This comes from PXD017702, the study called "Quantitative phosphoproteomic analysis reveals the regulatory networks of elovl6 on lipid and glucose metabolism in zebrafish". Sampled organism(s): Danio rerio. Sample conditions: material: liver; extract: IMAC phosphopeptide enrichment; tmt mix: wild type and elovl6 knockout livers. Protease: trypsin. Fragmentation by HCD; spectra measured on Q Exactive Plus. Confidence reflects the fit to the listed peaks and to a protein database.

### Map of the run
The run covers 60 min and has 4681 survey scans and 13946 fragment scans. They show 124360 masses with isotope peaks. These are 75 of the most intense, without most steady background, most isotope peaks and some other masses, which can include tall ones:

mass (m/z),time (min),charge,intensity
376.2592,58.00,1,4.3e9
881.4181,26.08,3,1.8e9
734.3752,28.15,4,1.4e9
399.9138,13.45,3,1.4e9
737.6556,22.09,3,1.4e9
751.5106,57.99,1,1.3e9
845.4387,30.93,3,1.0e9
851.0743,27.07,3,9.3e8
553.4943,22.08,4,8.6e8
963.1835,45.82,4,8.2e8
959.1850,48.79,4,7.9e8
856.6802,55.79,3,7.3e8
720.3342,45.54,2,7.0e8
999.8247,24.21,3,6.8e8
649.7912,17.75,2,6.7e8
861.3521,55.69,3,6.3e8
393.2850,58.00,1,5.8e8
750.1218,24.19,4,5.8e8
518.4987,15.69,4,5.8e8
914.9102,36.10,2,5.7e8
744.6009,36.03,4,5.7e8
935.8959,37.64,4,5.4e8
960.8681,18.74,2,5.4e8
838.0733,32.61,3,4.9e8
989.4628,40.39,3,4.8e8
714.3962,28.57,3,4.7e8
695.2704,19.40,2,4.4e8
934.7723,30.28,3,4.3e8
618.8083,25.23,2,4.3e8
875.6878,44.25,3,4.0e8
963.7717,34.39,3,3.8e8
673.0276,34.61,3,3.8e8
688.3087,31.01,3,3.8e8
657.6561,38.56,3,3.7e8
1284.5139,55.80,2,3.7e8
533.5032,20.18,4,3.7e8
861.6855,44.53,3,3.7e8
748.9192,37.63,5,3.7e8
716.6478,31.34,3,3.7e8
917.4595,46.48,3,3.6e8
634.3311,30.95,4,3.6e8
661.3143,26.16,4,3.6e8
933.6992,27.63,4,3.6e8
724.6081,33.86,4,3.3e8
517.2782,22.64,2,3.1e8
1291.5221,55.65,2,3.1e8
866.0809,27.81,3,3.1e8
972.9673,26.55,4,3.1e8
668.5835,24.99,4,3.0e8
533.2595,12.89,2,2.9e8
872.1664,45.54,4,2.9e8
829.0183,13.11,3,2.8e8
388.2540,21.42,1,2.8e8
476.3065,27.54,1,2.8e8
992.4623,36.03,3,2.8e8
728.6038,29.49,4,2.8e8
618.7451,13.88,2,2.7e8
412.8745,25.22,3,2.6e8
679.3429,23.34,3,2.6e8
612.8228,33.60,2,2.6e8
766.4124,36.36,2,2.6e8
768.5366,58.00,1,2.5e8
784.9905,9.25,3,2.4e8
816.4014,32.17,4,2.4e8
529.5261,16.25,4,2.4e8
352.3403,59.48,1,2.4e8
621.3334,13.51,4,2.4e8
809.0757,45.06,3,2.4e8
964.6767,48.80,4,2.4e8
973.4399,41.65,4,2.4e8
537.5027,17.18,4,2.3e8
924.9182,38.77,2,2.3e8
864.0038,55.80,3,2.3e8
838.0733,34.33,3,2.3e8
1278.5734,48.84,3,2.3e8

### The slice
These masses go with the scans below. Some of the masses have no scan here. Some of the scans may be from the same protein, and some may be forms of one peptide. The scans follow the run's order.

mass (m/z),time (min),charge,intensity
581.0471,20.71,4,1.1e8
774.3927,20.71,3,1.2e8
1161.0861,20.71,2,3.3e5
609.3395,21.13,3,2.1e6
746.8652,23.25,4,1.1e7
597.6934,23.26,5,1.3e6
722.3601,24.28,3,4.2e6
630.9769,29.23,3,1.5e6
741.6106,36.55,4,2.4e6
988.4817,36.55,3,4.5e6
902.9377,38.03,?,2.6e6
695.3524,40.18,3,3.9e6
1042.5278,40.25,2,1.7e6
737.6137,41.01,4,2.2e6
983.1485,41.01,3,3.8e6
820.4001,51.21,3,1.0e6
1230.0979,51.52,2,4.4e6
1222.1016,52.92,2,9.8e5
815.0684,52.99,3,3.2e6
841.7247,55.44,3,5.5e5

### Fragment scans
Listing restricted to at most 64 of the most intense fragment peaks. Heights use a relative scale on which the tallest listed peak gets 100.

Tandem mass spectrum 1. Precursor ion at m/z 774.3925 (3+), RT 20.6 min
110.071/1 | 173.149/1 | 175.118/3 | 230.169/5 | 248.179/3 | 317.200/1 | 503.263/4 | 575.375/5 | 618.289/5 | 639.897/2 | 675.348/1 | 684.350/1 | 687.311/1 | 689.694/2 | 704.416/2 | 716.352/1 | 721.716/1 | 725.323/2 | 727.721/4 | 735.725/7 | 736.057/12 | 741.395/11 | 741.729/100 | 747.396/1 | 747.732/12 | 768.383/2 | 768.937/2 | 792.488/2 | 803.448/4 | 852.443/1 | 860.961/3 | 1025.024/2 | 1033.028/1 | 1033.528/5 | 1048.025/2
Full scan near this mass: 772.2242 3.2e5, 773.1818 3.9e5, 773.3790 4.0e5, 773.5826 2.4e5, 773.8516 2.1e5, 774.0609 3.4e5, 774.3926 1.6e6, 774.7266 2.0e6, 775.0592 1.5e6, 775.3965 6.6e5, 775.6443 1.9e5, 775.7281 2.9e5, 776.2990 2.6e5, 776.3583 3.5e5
Putative IDs: {"[TMT6plex]-SADDS[Phospho]EEEK[TMT6plex]PYK[TMT6plex]R": 0.99}
From: Heterogeneous nuclear ribonucleoprotein K (hnrnpk, F1QWB4)
Assigned peaks:
y1	175.118
y4	792.488
y5++	575.375
y6++	639.897
y7++	704.416
y8++	768.937
y9++	852.443
b1	317.200
b3	503.263
b4	618.289
y9-H3PO4++	803.448
y10-H3PO4++	860.961
b5-H3PO4	687.311
b9-H3PO4++	716.352
prec-H3PO4+++	741.729
prec-H2O+++	768.383
tag ion	230.169

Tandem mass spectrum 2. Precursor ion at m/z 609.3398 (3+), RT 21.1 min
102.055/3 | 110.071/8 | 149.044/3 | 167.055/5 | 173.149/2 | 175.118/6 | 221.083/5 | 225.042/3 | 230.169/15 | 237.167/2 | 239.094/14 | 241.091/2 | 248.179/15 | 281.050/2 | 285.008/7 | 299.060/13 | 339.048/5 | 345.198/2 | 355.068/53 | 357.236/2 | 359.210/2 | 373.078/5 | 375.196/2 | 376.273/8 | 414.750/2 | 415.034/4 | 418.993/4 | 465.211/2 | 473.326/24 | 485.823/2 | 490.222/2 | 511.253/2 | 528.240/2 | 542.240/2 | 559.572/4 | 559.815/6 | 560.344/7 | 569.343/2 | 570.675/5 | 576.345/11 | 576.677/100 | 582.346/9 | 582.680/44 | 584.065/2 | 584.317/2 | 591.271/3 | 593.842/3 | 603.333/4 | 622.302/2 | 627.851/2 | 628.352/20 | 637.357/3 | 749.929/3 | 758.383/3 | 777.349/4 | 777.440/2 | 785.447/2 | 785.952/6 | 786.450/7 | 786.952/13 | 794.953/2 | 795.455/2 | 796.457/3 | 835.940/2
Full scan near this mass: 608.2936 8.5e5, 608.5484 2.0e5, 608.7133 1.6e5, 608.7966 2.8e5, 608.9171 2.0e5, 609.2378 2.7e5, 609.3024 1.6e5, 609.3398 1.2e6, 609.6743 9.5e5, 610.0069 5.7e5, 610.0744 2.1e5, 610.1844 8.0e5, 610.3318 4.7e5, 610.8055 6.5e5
Putative IDs: {"[TMT6plex]-EGVNEAK[TMT6plex]S[Phospho]PK[TMT6plex]": 0.98}
From: Bromodomain adjacent to zinc finger domain protein 2A (baz2a, A0A8M1P2D8)
Assigned peaks:
y1	376.273
y2	473.326
y2++	237.167
b1	359.210
b5	758.383
b7++	593.842
y5-H3PO4++	485.823
b8-H3PO4++	628.352
prec-H3PO4+++	576.677
prec-H2O+++	603.333
E immonium	102.055
tag ion	230.169

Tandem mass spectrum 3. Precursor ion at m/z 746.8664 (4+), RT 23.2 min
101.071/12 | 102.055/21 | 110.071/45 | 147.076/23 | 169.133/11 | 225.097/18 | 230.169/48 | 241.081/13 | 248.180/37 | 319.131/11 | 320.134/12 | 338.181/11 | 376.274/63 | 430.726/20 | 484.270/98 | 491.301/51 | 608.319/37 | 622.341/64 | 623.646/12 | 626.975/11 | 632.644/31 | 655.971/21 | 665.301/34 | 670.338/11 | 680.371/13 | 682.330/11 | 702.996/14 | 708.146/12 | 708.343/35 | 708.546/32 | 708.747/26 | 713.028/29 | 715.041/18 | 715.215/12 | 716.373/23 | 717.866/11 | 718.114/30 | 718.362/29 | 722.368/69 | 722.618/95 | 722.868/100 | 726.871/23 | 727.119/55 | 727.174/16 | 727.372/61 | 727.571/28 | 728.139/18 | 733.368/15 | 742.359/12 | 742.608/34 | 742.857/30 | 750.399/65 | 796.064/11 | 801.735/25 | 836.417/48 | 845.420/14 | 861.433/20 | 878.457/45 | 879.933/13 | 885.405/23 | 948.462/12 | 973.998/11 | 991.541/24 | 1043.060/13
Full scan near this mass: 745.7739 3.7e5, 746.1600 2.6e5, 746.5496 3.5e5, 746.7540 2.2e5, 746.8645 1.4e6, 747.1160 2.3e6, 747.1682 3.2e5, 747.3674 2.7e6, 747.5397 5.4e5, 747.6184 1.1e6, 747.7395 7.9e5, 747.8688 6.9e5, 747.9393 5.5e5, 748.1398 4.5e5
Putative IDs: {"[TMT6plex]-GQS[Phospho]PSGSQGSDK[TMT6plex]DSHLQQMDK[TMT6plex]": 0.95}
From: Epidermal growth factor receptor kinase substrate 8-like protein 2 isoform X1 (eps8l2, A0AC58IWP4)
Assigned peaks:
y1	376.274
y2	491.301
y3	622.341
y4	750.399
y5	878.457
y6	991.541
y8++	608.319
y13++	973.998
y18+++	801.735
b13++	885.405
b15+++	665.301
b16+++	702.996
y4-NH3	733.368
y5-NH3	861.433
y5-H2O++	430.726
b3-H3PO4	484.270
b13-H3PO4++	836.417
b14-H3PO4++	879.933
b15-H3PO4++	948.462
prec-H3PO4++++	722.368
prec-H2O++++	742.359
prec-NH3++++	742.608
int SH	225.097
int SHL	338.181
Q immonium	101.071
H immonium	110.071
tag ion	230.169
prec-H3PO4++++ 13C	722.618
prec-H3PO4++++ 13C2	722.868
prec-NH3++++ 13C	742.857

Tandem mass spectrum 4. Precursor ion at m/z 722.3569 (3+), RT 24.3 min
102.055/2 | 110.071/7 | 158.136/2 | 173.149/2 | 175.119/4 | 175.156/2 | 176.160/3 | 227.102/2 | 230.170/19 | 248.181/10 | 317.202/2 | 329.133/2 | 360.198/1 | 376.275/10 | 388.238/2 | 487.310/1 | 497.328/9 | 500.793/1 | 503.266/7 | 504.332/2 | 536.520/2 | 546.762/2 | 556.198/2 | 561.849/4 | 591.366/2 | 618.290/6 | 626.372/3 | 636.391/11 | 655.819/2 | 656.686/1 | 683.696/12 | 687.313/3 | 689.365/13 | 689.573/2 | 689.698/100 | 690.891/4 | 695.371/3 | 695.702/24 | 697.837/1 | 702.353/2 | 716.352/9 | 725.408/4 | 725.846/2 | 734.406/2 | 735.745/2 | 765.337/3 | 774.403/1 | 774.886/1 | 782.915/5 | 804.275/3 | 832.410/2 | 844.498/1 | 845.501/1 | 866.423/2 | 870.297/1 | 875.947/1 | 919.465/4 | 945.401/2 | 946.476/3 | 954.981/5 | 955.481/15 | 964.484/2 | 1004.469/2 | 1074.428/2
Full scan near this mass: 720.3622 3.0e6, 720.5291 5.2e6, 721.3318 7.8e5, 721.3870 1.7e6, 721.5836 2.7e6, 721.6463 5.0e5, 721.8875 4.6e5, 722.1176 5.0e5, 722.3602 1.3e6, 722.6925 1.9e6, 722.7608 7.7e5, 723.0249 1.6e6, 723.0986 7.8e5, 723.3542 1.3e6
Relative to scan 1, this peptide measures about 156.11 Da lighter. The peaks in common include scan 1's b1, b3 and b4. Shifted by that mass, divided by the ion's charge: that scan's y4 to 636.391 (y3 here), y5++ to 497.328 (y4++ here), y6++ to 561.849 (y5++ here), y7++ to 626.372 (y6++ here), y8++ to 690.891 (y7++ here).
Putative IDs: {"[TMT6plex]-SADDS[Phospho]EEEK[TMT6plex]PYK[TMT6plex]": 0.99}
From: Heterogeneous nuclear ribonucleoprotein K (hnrnpk, F1QWB4)
Assigned peaks:
y1	376.275
y3	636.391
y4++	497.328
y5++	561.849
y6++	626.372
y7++	690.891
b1	317.202
b2	388.238
b3	503.266
b4	618.290
b9++	765.337
y8-H3PO4++	725.408
y9-H3PO4++	782.915
y11-H3PO4++	875.947
b5-H3PO4	687.313
b7-H3PO4	945.401
prec-H3PO4+++	689.698
prec-H2O+++	716.352
int EK[TMT6plex]	487.310
E immonium	102.055
tag ion	230.170

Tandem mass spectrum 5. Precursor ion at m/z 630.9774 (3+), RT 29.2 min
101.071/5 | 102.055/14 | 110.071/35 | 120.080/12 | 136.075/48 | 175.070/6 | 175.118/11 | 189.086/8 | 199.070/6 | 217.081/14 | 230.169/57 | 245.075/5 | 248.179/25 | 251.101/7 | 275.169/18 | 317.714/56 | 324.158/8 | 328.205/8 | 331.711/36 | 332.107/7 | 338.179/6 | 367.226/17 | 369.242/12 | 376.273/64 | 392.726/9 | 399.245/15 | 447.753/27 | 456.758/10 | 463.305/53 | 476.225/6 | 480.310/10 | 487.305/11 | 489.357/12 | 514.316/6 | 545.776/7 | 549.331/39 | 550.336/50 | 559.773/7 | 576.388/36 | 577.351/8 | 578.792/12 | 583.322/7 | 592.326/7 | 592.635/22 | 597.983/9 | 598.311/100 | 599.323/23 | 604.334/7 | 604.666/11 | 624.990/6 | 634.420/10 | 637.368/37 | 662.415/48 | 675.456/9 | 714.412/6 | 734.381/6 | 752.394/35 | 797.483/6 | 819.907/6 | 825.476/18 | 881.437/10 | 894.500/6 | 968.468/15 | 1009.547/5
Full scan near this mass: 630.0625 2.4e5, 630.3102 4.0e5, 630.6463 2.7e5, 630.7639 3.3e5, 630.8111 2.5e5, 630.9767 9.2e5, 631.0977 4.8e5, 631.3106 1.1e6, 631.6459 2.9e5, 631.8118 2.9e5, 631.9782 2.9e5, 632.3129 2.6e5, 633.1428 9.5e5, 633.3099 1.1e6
Putative IDs: {"[TMT6plex]-HLS[Phospho]IYSEDSSSK[TMT6plex]": 0.99}
From: Cerebral cavernous malformations protein 2 homolog (ccm2, Q6DRP4)
Assigned peaks:
y1	376.273
y2	463.305
y3	550.336
y4	637.368
y5	752.394
y6	881.437
y7	968.468
b1	367.226
b2	480.310
b3++	324.158
y5-H2O	734.381
y7-NH3++	476.225
b3-H3PO4	549.331
b3-H3PO4++	275.169
b4-H3PO4	662.415
b4-H3PO4++	331.711
b5-H3PO4	825.476
b6-H3PO4++	456.758
b8-H3PO4++	578.792
prec-H3PO4+++	598.311
int SS	175.070
int SE-CO	189.086
int SE-H2O	199.070
int SE	217.081
int ED	245.075
int YS	251.101
int SED	332.107
E immonium	102.055
H immonium	110.071
Y immonium	136.075
tag ion	230.169

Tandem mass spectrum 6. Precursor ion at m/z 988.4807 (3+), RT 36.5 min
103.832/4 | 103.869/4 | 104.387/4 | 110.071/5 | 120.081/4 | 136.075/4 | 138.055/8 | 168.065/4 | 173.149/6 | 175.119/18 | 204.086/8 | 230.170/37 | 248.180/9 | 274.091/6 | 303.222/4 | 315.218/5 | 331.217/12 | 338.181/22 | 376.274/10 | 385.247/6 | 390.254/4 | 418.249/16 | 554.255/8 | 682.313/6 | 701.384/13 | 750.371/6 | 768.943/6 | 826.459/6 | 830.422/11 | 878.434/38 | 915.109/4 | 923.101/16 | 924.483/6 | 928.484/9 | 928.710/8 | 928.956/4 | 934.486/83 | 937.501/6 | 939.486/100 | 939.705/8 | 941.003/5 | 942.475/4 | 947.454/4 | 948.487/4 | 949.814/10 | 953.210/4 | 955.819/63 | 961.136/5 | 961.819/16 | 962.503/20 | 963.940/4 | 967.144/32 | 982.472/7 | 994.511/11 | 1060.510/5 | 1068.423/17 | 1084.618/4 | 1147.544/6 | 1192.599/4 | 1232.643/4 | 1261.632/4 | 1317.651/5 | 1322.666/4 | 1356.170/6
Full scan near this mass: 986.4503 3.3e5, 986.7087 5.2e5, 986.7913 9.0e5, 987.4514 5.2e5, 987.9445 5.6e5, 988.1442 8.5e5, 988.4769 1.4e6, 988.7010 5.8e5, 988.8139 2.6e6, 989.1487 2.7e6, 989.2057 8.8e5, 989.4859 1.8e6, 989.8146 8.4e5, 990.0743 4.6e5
Putative IDs: {"[TMT6plex]-TSPWETESIGM[Oxidation]PK[TMT6plex]S[Phospho]PVQSEYR": 0.99}
From: Epidermal growth factor receptor kinase substrate 8-like protein 2 isoform X1 (eps8l2, A0AC58IWP4)
Assigned peaks:
y1	175.119
y2	338.181
y4	554.255
y5	682.313
y7	878.434
y10++	750.371
b1	331.217
b2	418.249
b4	701.384
b5	830.422
b7	1060.510
b8	1147.544
b10	1317.651
y8-H3PO4	947.454
b14-H3PO4++	994.511
a1	303.222
a2	390.254
prec-H3PO4+++	955.819
prec-CH4SO+++	967.144
prec-H2O+++	982.472
Y immonium	136.075
tag ion	230.170

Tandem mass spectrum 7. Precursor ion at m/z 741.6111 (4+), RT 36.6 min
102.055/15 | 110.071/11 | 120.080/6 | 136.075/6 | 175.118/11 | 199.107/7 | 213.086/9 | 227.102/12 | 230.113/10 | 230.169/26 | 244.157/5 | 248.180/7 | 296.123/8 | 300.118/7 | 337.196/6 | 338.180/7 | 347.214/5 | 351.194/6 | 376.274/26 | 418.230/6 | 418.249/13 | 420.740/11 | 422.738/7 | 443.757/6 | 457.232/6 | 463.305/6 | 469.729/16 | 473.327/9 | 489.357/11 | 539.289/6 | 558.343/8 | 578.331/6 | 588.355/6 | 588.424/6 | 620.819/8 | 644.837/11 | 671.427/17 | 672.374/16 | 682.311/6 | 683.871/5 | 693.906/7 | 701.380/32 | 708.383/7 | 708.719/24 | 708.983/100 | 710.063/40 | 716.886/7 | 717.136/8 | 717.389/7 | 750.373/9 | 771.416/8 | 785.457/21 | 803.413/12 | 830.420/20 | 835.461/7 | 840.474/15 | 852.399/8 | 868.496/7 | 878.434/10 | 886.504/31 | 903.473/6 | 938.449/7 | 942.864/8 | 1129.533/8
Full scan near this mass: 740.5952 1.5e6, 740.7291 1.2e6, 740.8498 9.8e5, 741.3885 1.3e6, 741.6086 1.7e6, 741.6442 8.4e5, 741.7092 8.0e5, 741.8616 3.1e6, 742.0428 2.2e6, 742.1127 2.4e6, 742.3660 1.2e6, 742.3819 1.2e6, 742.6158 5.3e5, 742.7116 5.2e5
The same neutral mass as scan 6, at another charge and at about the same time. Shared peaks include that scan's b2, b4, b5, y1, y2, y5, y7 and y10++.
Putative IDs: {"[TMT6plex]-TSPWETESIGM[Oxidation]PK[TMT6plex]S[Phospho]PVQSEYR": 0.99}
From: Epidermal growth factor receptor kinase substrate 8-like protein 2 isoform X1 (eps8l2, A0AC58IWP4)
Assigned peaks:
y1	175.118
y2	338.180
y5	682.311
y7	878.434
y10++	750.373
y12++	852.399
b2	418.249
b4	701.380
b5	830.420
y12-H3PO4++	803.413
y14-H3PO4++	903.473
b8-H2O	1129.533
E immonium	102.055
Y immonium	136.075
tag ion	230.169

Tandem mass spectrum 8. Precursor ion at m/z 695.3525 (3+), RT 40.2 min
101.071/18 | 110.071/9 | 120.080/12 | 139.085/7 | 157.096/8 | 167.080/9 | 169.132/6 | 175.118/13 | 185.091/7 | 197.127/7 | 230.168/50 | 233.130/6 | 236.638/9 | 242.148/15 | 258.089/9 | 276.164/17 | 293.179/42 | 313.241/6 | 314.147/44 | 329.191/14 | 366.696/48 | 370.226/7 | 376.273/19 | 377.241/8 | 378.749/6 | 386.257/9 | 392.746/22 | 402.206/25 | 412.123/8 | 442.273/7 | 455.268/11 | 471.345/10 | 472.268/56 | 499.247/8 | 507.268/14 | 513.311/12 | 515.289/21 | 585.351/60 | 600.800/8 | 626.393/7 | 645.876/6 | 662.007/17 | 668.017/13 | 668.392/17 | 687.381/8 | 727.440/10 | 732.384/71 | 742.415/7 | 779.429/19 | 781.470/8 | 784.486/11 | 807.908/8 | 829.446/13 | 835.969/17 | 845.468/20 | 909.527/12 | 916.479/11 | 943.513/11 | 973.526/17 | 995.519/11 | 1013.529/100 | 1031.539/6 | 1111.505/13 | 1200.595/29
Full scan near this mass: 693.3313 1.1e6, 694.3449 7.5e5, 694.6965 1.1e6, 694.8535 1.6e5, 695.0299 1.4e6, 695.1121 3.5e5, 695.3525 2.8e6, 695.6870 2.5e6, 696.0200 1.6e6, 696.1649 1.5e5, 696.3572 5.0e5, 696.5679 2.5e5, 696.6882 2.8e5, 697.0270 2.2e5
Putative IDs: {"[TMT6plex]-NQLM[Oxidation]LQPSSNLLGS[Phospho]TR": 0.98}
From: Uncharacterized protein si:ch211-106k21.5 isoform X1 (si:ch211-106k21.5, A0A8M1Q782)
Assigned peaks:
y1	175.118
y2	276.164
y10	1111.505
b2	472.268
b3	585.351
b4	732.384
b5	845.468
b6	973.526
y4-H3PO4	402.206
y5-H3PO4	515.289
y7-H3PO4	742.415
y8-H3PO4	829.446
y9-H3PO4	916.479
y10-H3PO4	1013.529
y10-H3PO4++	507.268
b4-CH4SO	668.392
b5-CH4SO	781.470
b6-CH4SO	909.527
int PS-CO	157.096
int PS-H2O	167.080
int PS	185.091
int QL	242.148
int PSSNL	499.247
Q immonium	101.071
tag ion	230.168

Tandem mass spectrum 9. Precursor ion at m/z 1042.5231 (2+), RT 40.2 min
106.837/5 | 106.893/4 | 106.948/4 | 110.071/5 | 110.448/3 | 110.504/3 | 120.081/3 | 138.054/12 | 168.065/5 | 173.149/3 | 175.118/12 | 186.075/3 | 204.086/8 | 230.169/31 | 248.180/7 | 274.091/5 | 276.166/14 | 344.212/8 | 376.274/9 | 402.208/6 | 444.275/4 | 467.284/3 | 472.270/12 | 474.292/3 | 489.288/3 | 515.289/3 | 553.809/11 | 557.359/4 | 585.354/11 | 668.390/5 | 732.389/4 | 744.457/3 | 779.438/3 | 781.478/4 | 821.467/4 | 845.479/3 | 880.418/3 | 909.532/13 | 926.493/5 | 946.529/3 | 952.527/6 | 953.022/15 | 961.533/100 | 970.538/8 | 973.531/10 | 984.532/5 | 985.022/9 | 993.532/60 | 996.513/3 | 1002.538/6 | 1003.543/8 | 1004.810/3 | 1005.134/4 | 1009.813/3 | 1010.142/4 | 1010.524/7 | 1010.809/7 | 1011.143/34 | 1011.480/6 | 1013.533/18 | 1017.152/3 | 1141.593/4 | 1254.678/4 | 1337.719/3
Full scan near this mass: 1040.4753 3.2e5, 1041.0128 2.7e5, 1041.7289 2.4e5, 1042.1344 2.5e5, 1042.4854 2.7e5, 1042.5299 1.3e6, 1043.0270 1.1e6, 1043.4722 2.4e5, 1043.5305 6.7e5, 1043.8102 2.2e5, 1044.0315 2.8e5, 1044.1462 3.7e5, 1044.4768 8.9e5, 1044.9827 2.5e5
The same neutral mass as scan 8, in a different charge state and at about the same time. The peaks in common include that scan's b2, b3, b4, b5, b6, y1 and y2.
Putative IDs: {"[TMT6plex]-NQLM[Oxidation]LQPSSNLLGS[Phospho]TR": 0.95}
From: Uncharacterized protein si:ch211-106k21.5 isoform X1 (si:ch211-106k21.5, A0A8M1Q782)
Assigned peaks:
y1	175.118
y2	276.166
b1	344.212
b2	472.270
b3	585.354
b4	732.389
b5	845.479
b6	973.531
y4-H3PO4	402.208
y5-H3PO4	515.289
y10-H3PO4	1013.533
y11-H3PO4	1141.593
y12-H3PO4	1254.678
b4-CH4SO	668.390
b5-CH4SO	781.478
b6-CH4SO	909.532
a2	444.275
a3	557.359
prec-H3PO4++	993.532
prec-CH4SO++	1010.524
tag ion	230.169

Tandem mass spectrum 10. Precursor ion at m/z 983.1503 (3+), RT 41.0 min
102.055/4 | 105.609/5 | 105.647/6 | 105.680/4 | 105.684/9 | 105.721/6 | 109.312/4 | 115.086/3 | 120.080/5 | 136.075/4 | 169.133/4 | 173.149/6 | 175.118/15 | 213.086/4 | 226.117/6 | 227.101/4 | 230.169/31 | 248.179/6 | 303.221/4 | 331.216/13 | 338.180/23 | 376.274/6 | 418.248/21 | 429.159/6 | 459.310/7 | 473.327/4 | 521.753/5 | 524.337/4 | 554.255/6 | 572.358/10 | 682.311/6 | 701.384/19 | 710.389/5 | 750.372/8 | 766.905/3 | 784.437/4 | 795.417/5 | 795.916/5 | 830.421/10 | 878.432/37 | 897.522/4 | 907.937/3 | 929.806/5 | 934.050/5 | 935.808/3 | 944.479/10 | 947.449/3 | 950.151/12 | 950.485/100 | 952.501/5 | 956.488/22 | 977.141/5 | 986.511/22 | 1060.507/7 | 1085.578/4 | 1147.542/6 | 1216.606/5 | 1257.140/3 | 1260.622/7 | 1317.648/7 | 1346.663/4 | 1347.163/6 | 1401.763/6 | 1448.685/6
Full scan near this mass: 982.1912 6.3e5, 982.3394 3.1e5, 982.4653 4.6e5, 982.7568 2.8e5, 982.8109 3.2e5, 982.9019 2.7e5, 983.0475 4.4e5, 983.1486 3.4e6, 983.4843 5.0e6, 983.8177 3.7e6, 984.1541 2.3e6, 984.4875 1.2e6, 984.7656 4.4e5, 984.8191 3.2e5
Compared with scan 7, the neutral mass is about 15.99 Da lighter. Shared peaks include scan 7's b2, b4, b5, y1, y2, y5, y7 and y10++.
Putative IDs: {"[TMT6plex]-TSPWETESIGMPK[TMT6plex]S[Phospho]PVQSEYR": 0.99}
From: Epidermal growth factor receptor kinase substrate 8-like protein 2 isoform X1 (eps8l2, A0AC58IWP4)
Assigned peaks:
y1	175.118
y2	338.180
y4	554.255
y5	682.311
y7	878.432
y10++	750.372
b1	331.216
b2	418.248
b4	701.384
b5	830.421
b7	1060.507
b8	1147.542
b9	1260.622
b10	1317.648
b11	1448.685
y8-H3PO4	947.449
y10-H3PO4	1401.763
y11-H3PO4++	766.905
y12-H3PO4++	795.417
y19-H3PO4++	1216.606
b14-H3PO4++	986.511
a1	303.221
prec-H3PO4+++	950.485
prec-H2O+++	977.141
E immonium	102.055
Y immonium	136.075
tag ion	230.169
y12-H3PO4++ 13C	795.916

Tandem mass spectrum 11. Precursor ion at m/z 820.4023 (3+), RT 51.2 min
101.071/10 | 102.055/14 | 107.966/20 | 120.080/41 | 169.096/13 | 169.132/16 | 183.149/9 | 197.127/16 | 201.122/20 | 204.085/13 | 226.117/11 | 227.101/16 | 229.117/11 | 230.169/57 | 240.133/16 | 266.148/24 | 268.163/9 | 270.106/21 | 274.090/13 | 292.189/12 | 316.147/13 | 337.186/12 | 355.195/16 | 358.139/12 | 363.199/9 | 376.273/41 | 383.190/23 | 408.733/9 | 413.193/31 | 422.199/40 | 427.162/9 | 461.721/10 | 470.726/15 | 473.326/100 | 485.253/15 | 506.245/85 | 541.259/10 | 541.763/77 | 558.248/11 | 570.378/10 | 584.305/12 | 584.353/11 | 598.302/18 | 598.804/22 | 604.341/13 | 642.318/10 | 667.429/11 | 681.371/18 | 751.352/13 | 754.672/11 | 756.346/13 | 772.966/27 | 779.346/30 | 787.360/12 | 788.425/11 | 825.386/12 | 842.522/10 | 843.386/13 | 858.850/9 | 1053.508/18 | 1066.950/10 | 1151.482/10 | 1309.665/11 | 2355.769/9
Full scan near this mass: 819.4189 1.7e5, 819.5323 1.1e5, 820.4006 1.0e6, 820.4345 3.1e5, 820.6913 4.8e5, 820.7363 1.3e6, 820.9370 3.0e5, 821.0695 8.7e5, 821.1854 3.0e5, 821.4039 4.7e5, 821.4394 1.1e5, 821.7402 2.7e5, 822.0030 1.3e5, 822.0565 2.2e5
Putative IDs: {"[TMT6plex]-HQM[Oxidation]NSPAALLPGDLLGGGADS[Phospho]I": 0.90}
From: Trinucleotide repeat-containing gene 6B protein (tnrc6ba, A0AB32U183)
Assigned peaks:
y12	1151.482
b3	642.318
b5	843.386
b5++	422.199
b6++	470.726
b7++	506.245
b8++	541.763
b9++	598.302
y2-H3PO4	201.122
y3-H3PO4	316.147
y7-H3PO4	558.248
y12-H3PO4	1053.508
b5-H2O	825.386
b5-H2O++	413.193
b6-H2O++	461.721
int PAA	240.133
int LPG	268.163
int PGD	270.106
int LPGD	383.190
Q immonium	101.071
tag ion	230.169
b9++ 13C	598.804

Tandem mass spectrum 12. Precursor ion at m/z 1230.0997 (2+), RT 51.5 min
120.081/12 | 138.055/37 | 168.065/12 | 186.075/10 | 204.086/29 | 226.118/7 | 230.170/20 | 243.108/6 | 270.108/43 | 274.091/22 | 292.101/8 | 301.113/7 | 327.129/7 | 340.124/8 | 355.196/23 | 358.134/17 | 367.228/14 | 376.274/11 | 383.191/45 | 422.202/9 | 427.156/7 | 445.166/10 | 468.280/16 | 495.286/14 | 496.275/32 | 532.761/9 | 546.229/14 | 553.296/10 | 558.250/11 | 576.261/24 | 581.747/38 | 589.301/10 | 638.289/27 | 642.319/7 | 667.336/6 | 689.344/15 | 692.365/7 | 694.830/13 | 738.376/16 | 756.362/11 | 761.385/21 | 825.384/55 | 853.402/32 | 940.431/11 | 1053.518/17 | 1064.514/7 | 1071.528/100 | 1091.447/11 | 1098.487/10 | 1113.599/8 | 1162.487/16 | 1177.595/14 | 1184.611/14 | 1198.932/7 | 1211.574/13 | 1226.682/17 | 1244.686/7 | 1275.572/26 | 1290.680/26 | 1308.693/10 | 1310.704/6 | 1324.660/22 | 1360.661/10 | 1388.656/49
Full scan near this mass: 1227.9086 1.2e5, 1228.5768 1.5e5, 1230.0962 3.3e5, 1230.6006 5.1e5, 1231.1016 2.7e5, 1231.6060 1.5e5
Putative IDs: {"[TMT6plex]-HQM[Oxidation]NS[Phospho]PAALLPGDLLGGGADSI": 0.99}
From: Trinucleotide repeat-containing gene 6B protein (tnrc6ba, A0AB32U183)
Assigned peaks:
y7	576.261
y8	689.344
y12	1071.528
y13	1184.611
b1	367.228
b2	495.286
b3	642.319
b4	756.362
b7	1091.447
b8	1162.487
b9	1275.572
b10	1388.656
y7-H2O	558.250
y12-H2O	1053.518
b4-CH4SO	692.365
b5-H3PO4	825.384
b8-H3PO4	1064.514
b8-CH4SO	1098.487
b9-H3PO4	1177.595
b9-CH4SO	1211.574
b10-H3PO4	1290.680
b10-CH4SO	1324.660
a10	1360.661
int GGGA	243.108
int PGD	270.108
int GGAD	301.113
int LPGD	383.191
int PGDLL	496.275
int PGDLLG	553.296
tag ion	230.170

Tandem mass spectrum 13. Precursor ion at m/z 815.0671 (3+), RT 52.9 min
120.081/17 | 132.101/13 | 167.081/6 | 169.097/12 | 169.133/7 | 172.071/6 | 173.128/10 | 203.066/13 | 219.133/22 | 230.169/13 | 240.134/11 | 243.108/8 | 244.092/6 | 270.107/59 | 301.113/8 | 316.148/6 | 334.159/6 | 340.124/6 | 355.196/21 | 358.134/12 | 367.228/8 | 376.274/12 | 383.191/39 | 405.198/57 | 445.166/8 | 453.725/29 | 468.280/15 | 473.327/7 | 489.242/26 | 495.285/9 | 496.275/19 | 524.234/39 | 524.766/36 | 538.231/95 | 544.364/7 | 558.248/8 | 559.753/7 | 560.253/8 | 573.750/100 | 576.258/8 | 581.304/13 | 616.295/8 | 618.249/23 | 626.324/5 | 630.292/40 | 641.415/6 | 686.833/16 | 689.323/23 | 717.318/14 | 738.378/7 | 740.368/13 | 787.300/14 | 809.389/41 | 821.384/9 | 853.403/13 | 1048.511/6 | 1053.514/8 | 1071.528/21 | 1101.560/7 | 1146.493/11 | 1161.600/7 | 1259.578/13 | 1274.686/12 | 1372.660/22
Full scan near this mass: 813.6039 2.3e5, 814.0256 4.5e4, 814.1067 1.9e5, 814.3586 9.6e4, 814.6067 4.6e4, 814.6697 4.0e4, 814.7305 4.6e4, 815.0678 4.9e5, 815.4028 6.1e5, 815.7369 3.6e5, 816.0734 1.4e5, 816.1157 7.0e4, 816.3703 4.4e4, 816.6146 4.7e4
Relative to scan 12, the neutral mass is about 16.01 Da lighter. Recurring here: scan 12's b1, b2, y7 and y12. Moved by the same mass: that scan's b3 to 626.324, b4 to 740.368, b8 to 1146.493, b9 to 1259.578, b10 to 1372.660.
Putative IDs: {"[TMT6plex]-HQMNS[Phospho]PAALLPGDLLGGGADSI": 0.99}
From: Trinucleotide repeat-containing gene 6B protein (tnrc6ba, A0AB32U183)
Assigned peaks:
y1	132.101
y2	219.133
y3	334.159
y4	405.198
y7	576.258
y12	1071.528
b1	367.228
b2	495.285
b3	626.324
b4	740.368
b7++	538.231
b8	1146.493
b8++	573.750
b9	1259.578
b9++	630.292
b10	1372.660
b10++	686.833
b13++	821.384
y3-H2O	316.148
y7-H2O	558.248
y12-H2O	1053.514
b6-H3PO4++	453.725
b7-H3PO4++	489.242
b8-H3PO4	1048.511
b8-H3PO4++	524.766
b9-H3PO4	1161.600
b9-H3PO4++	581.304
b10-H3PO4	1274.686
prec-NH3+++	809.389
int PA	169.097
int GGG	172.071
int DS	203.066
int PAA	240.134
int GGGA	243.108
int GAD	244.092
int PGD	270.107
int GGAD	301.113
int LPGD	383.191
int PGDLL	496.275
tag ion	230.169

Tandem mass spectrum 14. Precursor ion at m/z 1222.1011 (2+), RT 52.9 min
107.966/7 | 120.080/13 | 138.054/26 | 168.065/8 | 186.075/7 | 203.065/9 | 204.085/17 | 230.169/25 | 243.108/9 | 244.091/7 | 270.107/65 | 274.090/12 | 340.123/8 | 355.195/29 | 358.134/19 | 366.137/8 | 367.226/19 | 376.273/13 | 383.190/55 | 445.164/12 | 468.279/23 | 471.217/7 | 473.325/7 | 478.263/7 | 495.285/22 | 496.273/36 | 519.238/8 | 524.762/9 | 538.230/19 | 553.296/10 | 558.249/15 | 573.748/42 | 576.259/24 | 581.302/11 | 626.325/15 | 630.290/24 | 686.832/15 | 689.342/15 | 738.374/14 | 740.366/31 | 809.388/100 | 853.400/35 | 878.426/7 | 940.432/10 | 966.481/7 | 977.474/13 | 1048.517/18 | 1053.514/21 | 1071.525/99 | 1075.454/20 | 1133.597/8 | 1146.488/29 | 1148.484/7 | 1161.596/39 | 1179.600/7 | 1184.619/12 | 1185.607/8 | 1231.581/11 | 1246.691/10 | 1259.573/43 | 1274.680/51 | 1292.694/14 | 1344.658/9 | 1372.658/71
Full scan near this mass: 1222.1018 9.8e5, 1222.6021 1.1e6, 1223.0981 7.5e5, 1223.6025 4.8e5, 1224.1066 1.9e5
Same neutral mass as scan 13, at another charge and at about the same time. The peaks in common include scan 13's b2, b3, b4, b8, b9, b10, y7 and y12.
Putative IDs: {"[TMT6plex]-HQMNS[Phospho]PAALLPGDLLGGGADSI": 0.99}
From: Trinucleotide repeat-containing gene 6B protein (tnrc6ba, A0AB32U183)
Assigned peaks:
y6	519.238
y7	576.259
y8	689.342
y12	1071.525
y13	1184.619
b1	367.226
b2	495.285
b3	626.325
b4	740.366
b7	1075.454
b8	1146.488
b9	1259.573
b10	1372.658
y7-H2O	558.249
y12-H2O	1053.514
b2-NH3	478.263
b5-H3PO4	809.388
b7-H3PO4	977.474
b8-H3PO4	1048.517
b9-H3PO4	1161.596
b10-H3PO4	1274.680
a9	1231.581
a10	1344.658
int DS	203.065
int GGGA	243.108
int GAD	244.091
int PGD	270.107
int LPGD	383.190
int PGDLL	496.273
int PGDLLG	553.296
tag ion	230.169

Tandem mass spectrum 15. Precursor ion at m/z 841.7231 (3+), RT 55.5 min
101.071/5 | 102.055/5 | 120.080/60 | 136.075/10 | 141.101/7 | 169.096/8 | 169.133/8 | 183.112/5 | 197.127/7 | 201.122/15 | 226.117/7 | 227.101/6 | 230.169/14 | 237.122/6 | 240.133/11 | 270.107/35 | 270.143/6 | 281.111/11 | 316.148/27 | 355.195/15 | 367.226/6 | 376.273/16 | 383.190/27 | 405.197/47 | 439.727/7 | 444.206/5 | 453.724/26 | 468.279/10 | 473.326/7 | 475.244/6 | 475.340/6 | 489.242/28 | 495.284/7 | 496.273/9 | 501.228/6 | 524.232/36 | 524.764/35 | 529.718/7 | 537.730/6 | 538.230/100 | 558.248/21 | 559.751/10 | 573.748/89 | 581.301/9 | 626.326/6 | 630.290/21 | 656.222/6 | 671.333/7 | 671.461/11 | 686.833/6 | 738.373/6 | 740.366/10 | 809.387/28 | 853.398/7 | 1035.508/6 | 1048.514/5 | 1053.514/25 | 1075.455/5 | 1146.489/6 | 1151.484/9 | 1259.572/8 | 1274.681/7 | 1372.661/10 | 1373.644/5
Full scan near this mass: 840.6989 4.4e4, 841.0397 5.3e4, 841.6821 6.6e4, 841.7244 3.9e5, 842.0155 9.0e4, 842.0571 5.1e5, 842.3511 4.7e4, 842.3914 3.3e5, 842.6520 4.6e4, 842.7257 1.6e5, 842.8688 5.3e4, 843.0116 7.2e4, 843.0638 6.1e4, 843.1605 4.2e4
Relative to scan 14, this peptide measures about 79.96 Da heavier. Shared peaks include scan 14's b1, b2, b3, b4, b7, b8, b9 and b10. Shifted by that mass: that scan's y7 to 656.222, y12 to 1151.484.
Putative IDs: {"[TMT6plex]-HQMNS[Phospho]PAALLPGDLLGGGADS[Phospho]I": 0.99}
From: Trinucleotide repeat-containing gene 6B protein (tnrc6ba, A0AB32U183)
Assigned peaks:
y7	656.222
y12	1151.484
b1	367.226
b2	495.284
b3	626.326
b4	740.366
b7	1075.455
b7++	538.230
b8	1146.489
b8++	573.748
b9	1259.572
b9++	630.290
b10	1372.661
b10++	686.833
y2-H3PO4	201.122
y3-H3PO4	316.148
y5-H3PO4	444.206
y6-H3PO4	501.228
y7-H3PO4	558.248
y8-H3PO4	671.333
y12-H3PO4	1053.514
b5-H3PO4	809.387
b5-H3PO4++	405.197
b6-H3PO4++	453.724
b7-H3PO4++	489.242
b7-NH3++	529.718
b8-H3PO4	1048.514
b8-H3PO4++	524.764
b9-H3PO4++	581.301
b10-H3PO4	1274.681
int PA-CO	141.101
int PA	169.096
int PAA	240.133
int PGD	270.107
int LPGD	383.190
int PGDLL	496.273
Q immonium	101.071
tag ion	230.169

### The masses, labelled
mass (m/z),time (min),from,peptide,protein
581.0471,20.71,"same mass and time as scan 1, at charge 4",[TMT6plex]-SADDS[Phospho]EEEK[TMT6plex]PYK[TMT6plex]R,hnrnpk
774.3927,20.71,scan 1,[TMT6plex]-SADDS[Phospho]EEEK[TMT6plex]PYK[TMT6plex]R,hnrnpk
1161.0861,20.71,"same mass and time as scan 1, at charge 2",[TMT6plex]-SADDS[Phospho]EEEK[TMT6plex]PYK[TMT6plex]R,hnrnpk
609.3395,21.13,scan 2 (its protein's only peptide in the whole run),[TMT6plex]-EGVNEAK[TMT6plex]S[Phospho]PK[TMT6plex],baz2a (rests on one peptide)
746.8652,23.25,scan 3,[TMT6plex]-GQS[Phospho]PSGSQGSDK[TMT6plex]DSHLQQMDK[TMT6plex],eps8l2
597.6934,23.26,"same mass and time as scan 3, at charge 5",[TMT6plex]-GQS[Phospho]PSGSQGSDK[TMT6plex]DSHLQQMDK[TMT6plex],eps8l2
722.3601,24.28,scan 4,[TMT6plex]-SADDS[Phospho]EEEK[TMT6plex]PYK[TMT6plex],hnrnpk
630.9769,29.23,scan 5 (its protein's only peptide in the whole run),[TMT6plex]-HLS[Phospho]IYSEDSSSK[TMT6plex],ccm2 (rests on one peptide)
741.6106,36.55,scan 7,[TMT6plex]-TSPWETESIGM[Oxidation]PK[TMT6plex]S[Phospho]PVQSEYR,eps8l2
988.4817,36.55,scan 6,[TMT6plex]-TSPWETESIGM[Oxidation]PK[TMT6plex]S[Phospho]PVQSEYR,eps8l2
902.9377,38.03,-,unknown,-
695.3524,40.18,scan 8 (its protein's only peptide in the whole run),[TMT6plex]-NQLM[Oxidation]LQPSSNLLGS[Phospho]TR,si:ch211-106k21.5 (rests on one peptide)
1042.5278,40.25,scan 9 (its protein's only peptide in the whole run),[TMT6plex]-NQLM[Oxidation]LQPSSNLLGS[Phospho]TR,si:ch211-106k21.5 (rests on one peptide)
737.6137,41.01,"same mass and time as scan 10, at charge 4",[TMT6plex]-TSPWETESIGMPK[TMT6plex]S[Phospho]PVQSEYR,eps8l2
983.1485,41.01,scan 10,[TMT6plex]-TSPWETESIGMPK[TMT6plex]S[Phospho]PVQSEYR,eps8l2
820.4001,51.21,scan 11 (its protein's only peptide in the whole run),[TMT6plex]-HQM[Oxidation]NSPAALLPGDLLGGGADS[Phospho]I,tnrc6ba (rests on one peptide)
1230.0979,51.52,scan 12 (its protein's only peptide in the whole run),[TMT6plex]-HQM[Oxidation]NS[Phospho]PAALLPGDLLGGGADSI,tnrc6ba (rests on one peptide)
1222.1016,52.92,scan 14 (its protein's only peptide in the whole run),[TMT6plex]-HQMNS[Phospho]PAALLPGDLLGGGADSI,tnrc6ba (rests on one peptide)
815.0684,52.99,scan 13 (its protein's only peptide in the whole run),[TMT6plex]-HQMNS[Phospho]PAALLPGDLLGGGADSI,tnrc6ba (rests on one peptide)
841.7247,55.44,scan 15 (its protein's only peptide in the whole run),[TMT6plex]-HQMNS[Phospho]PAALLPGDLLGGGADS[Phospho]I,tnrc6ba (rests on one peptide)

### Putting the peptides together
- Scans 1 and 4: 2 peptides of Heterogeneous nuclear ribonucleoprotein K (hnrnpk, F1QWB4). These scans cover residues 23-35 of its 429 residues.
- Scans 3, 6, 7 and 10: 2 peptides of Epidermal growth factor receptor kinase substrate 8-like protein 2 isoform X1 (eps8l2, A0AC58IWP4). These scans cover residues 413-433 and 531-551 of its 670 residues.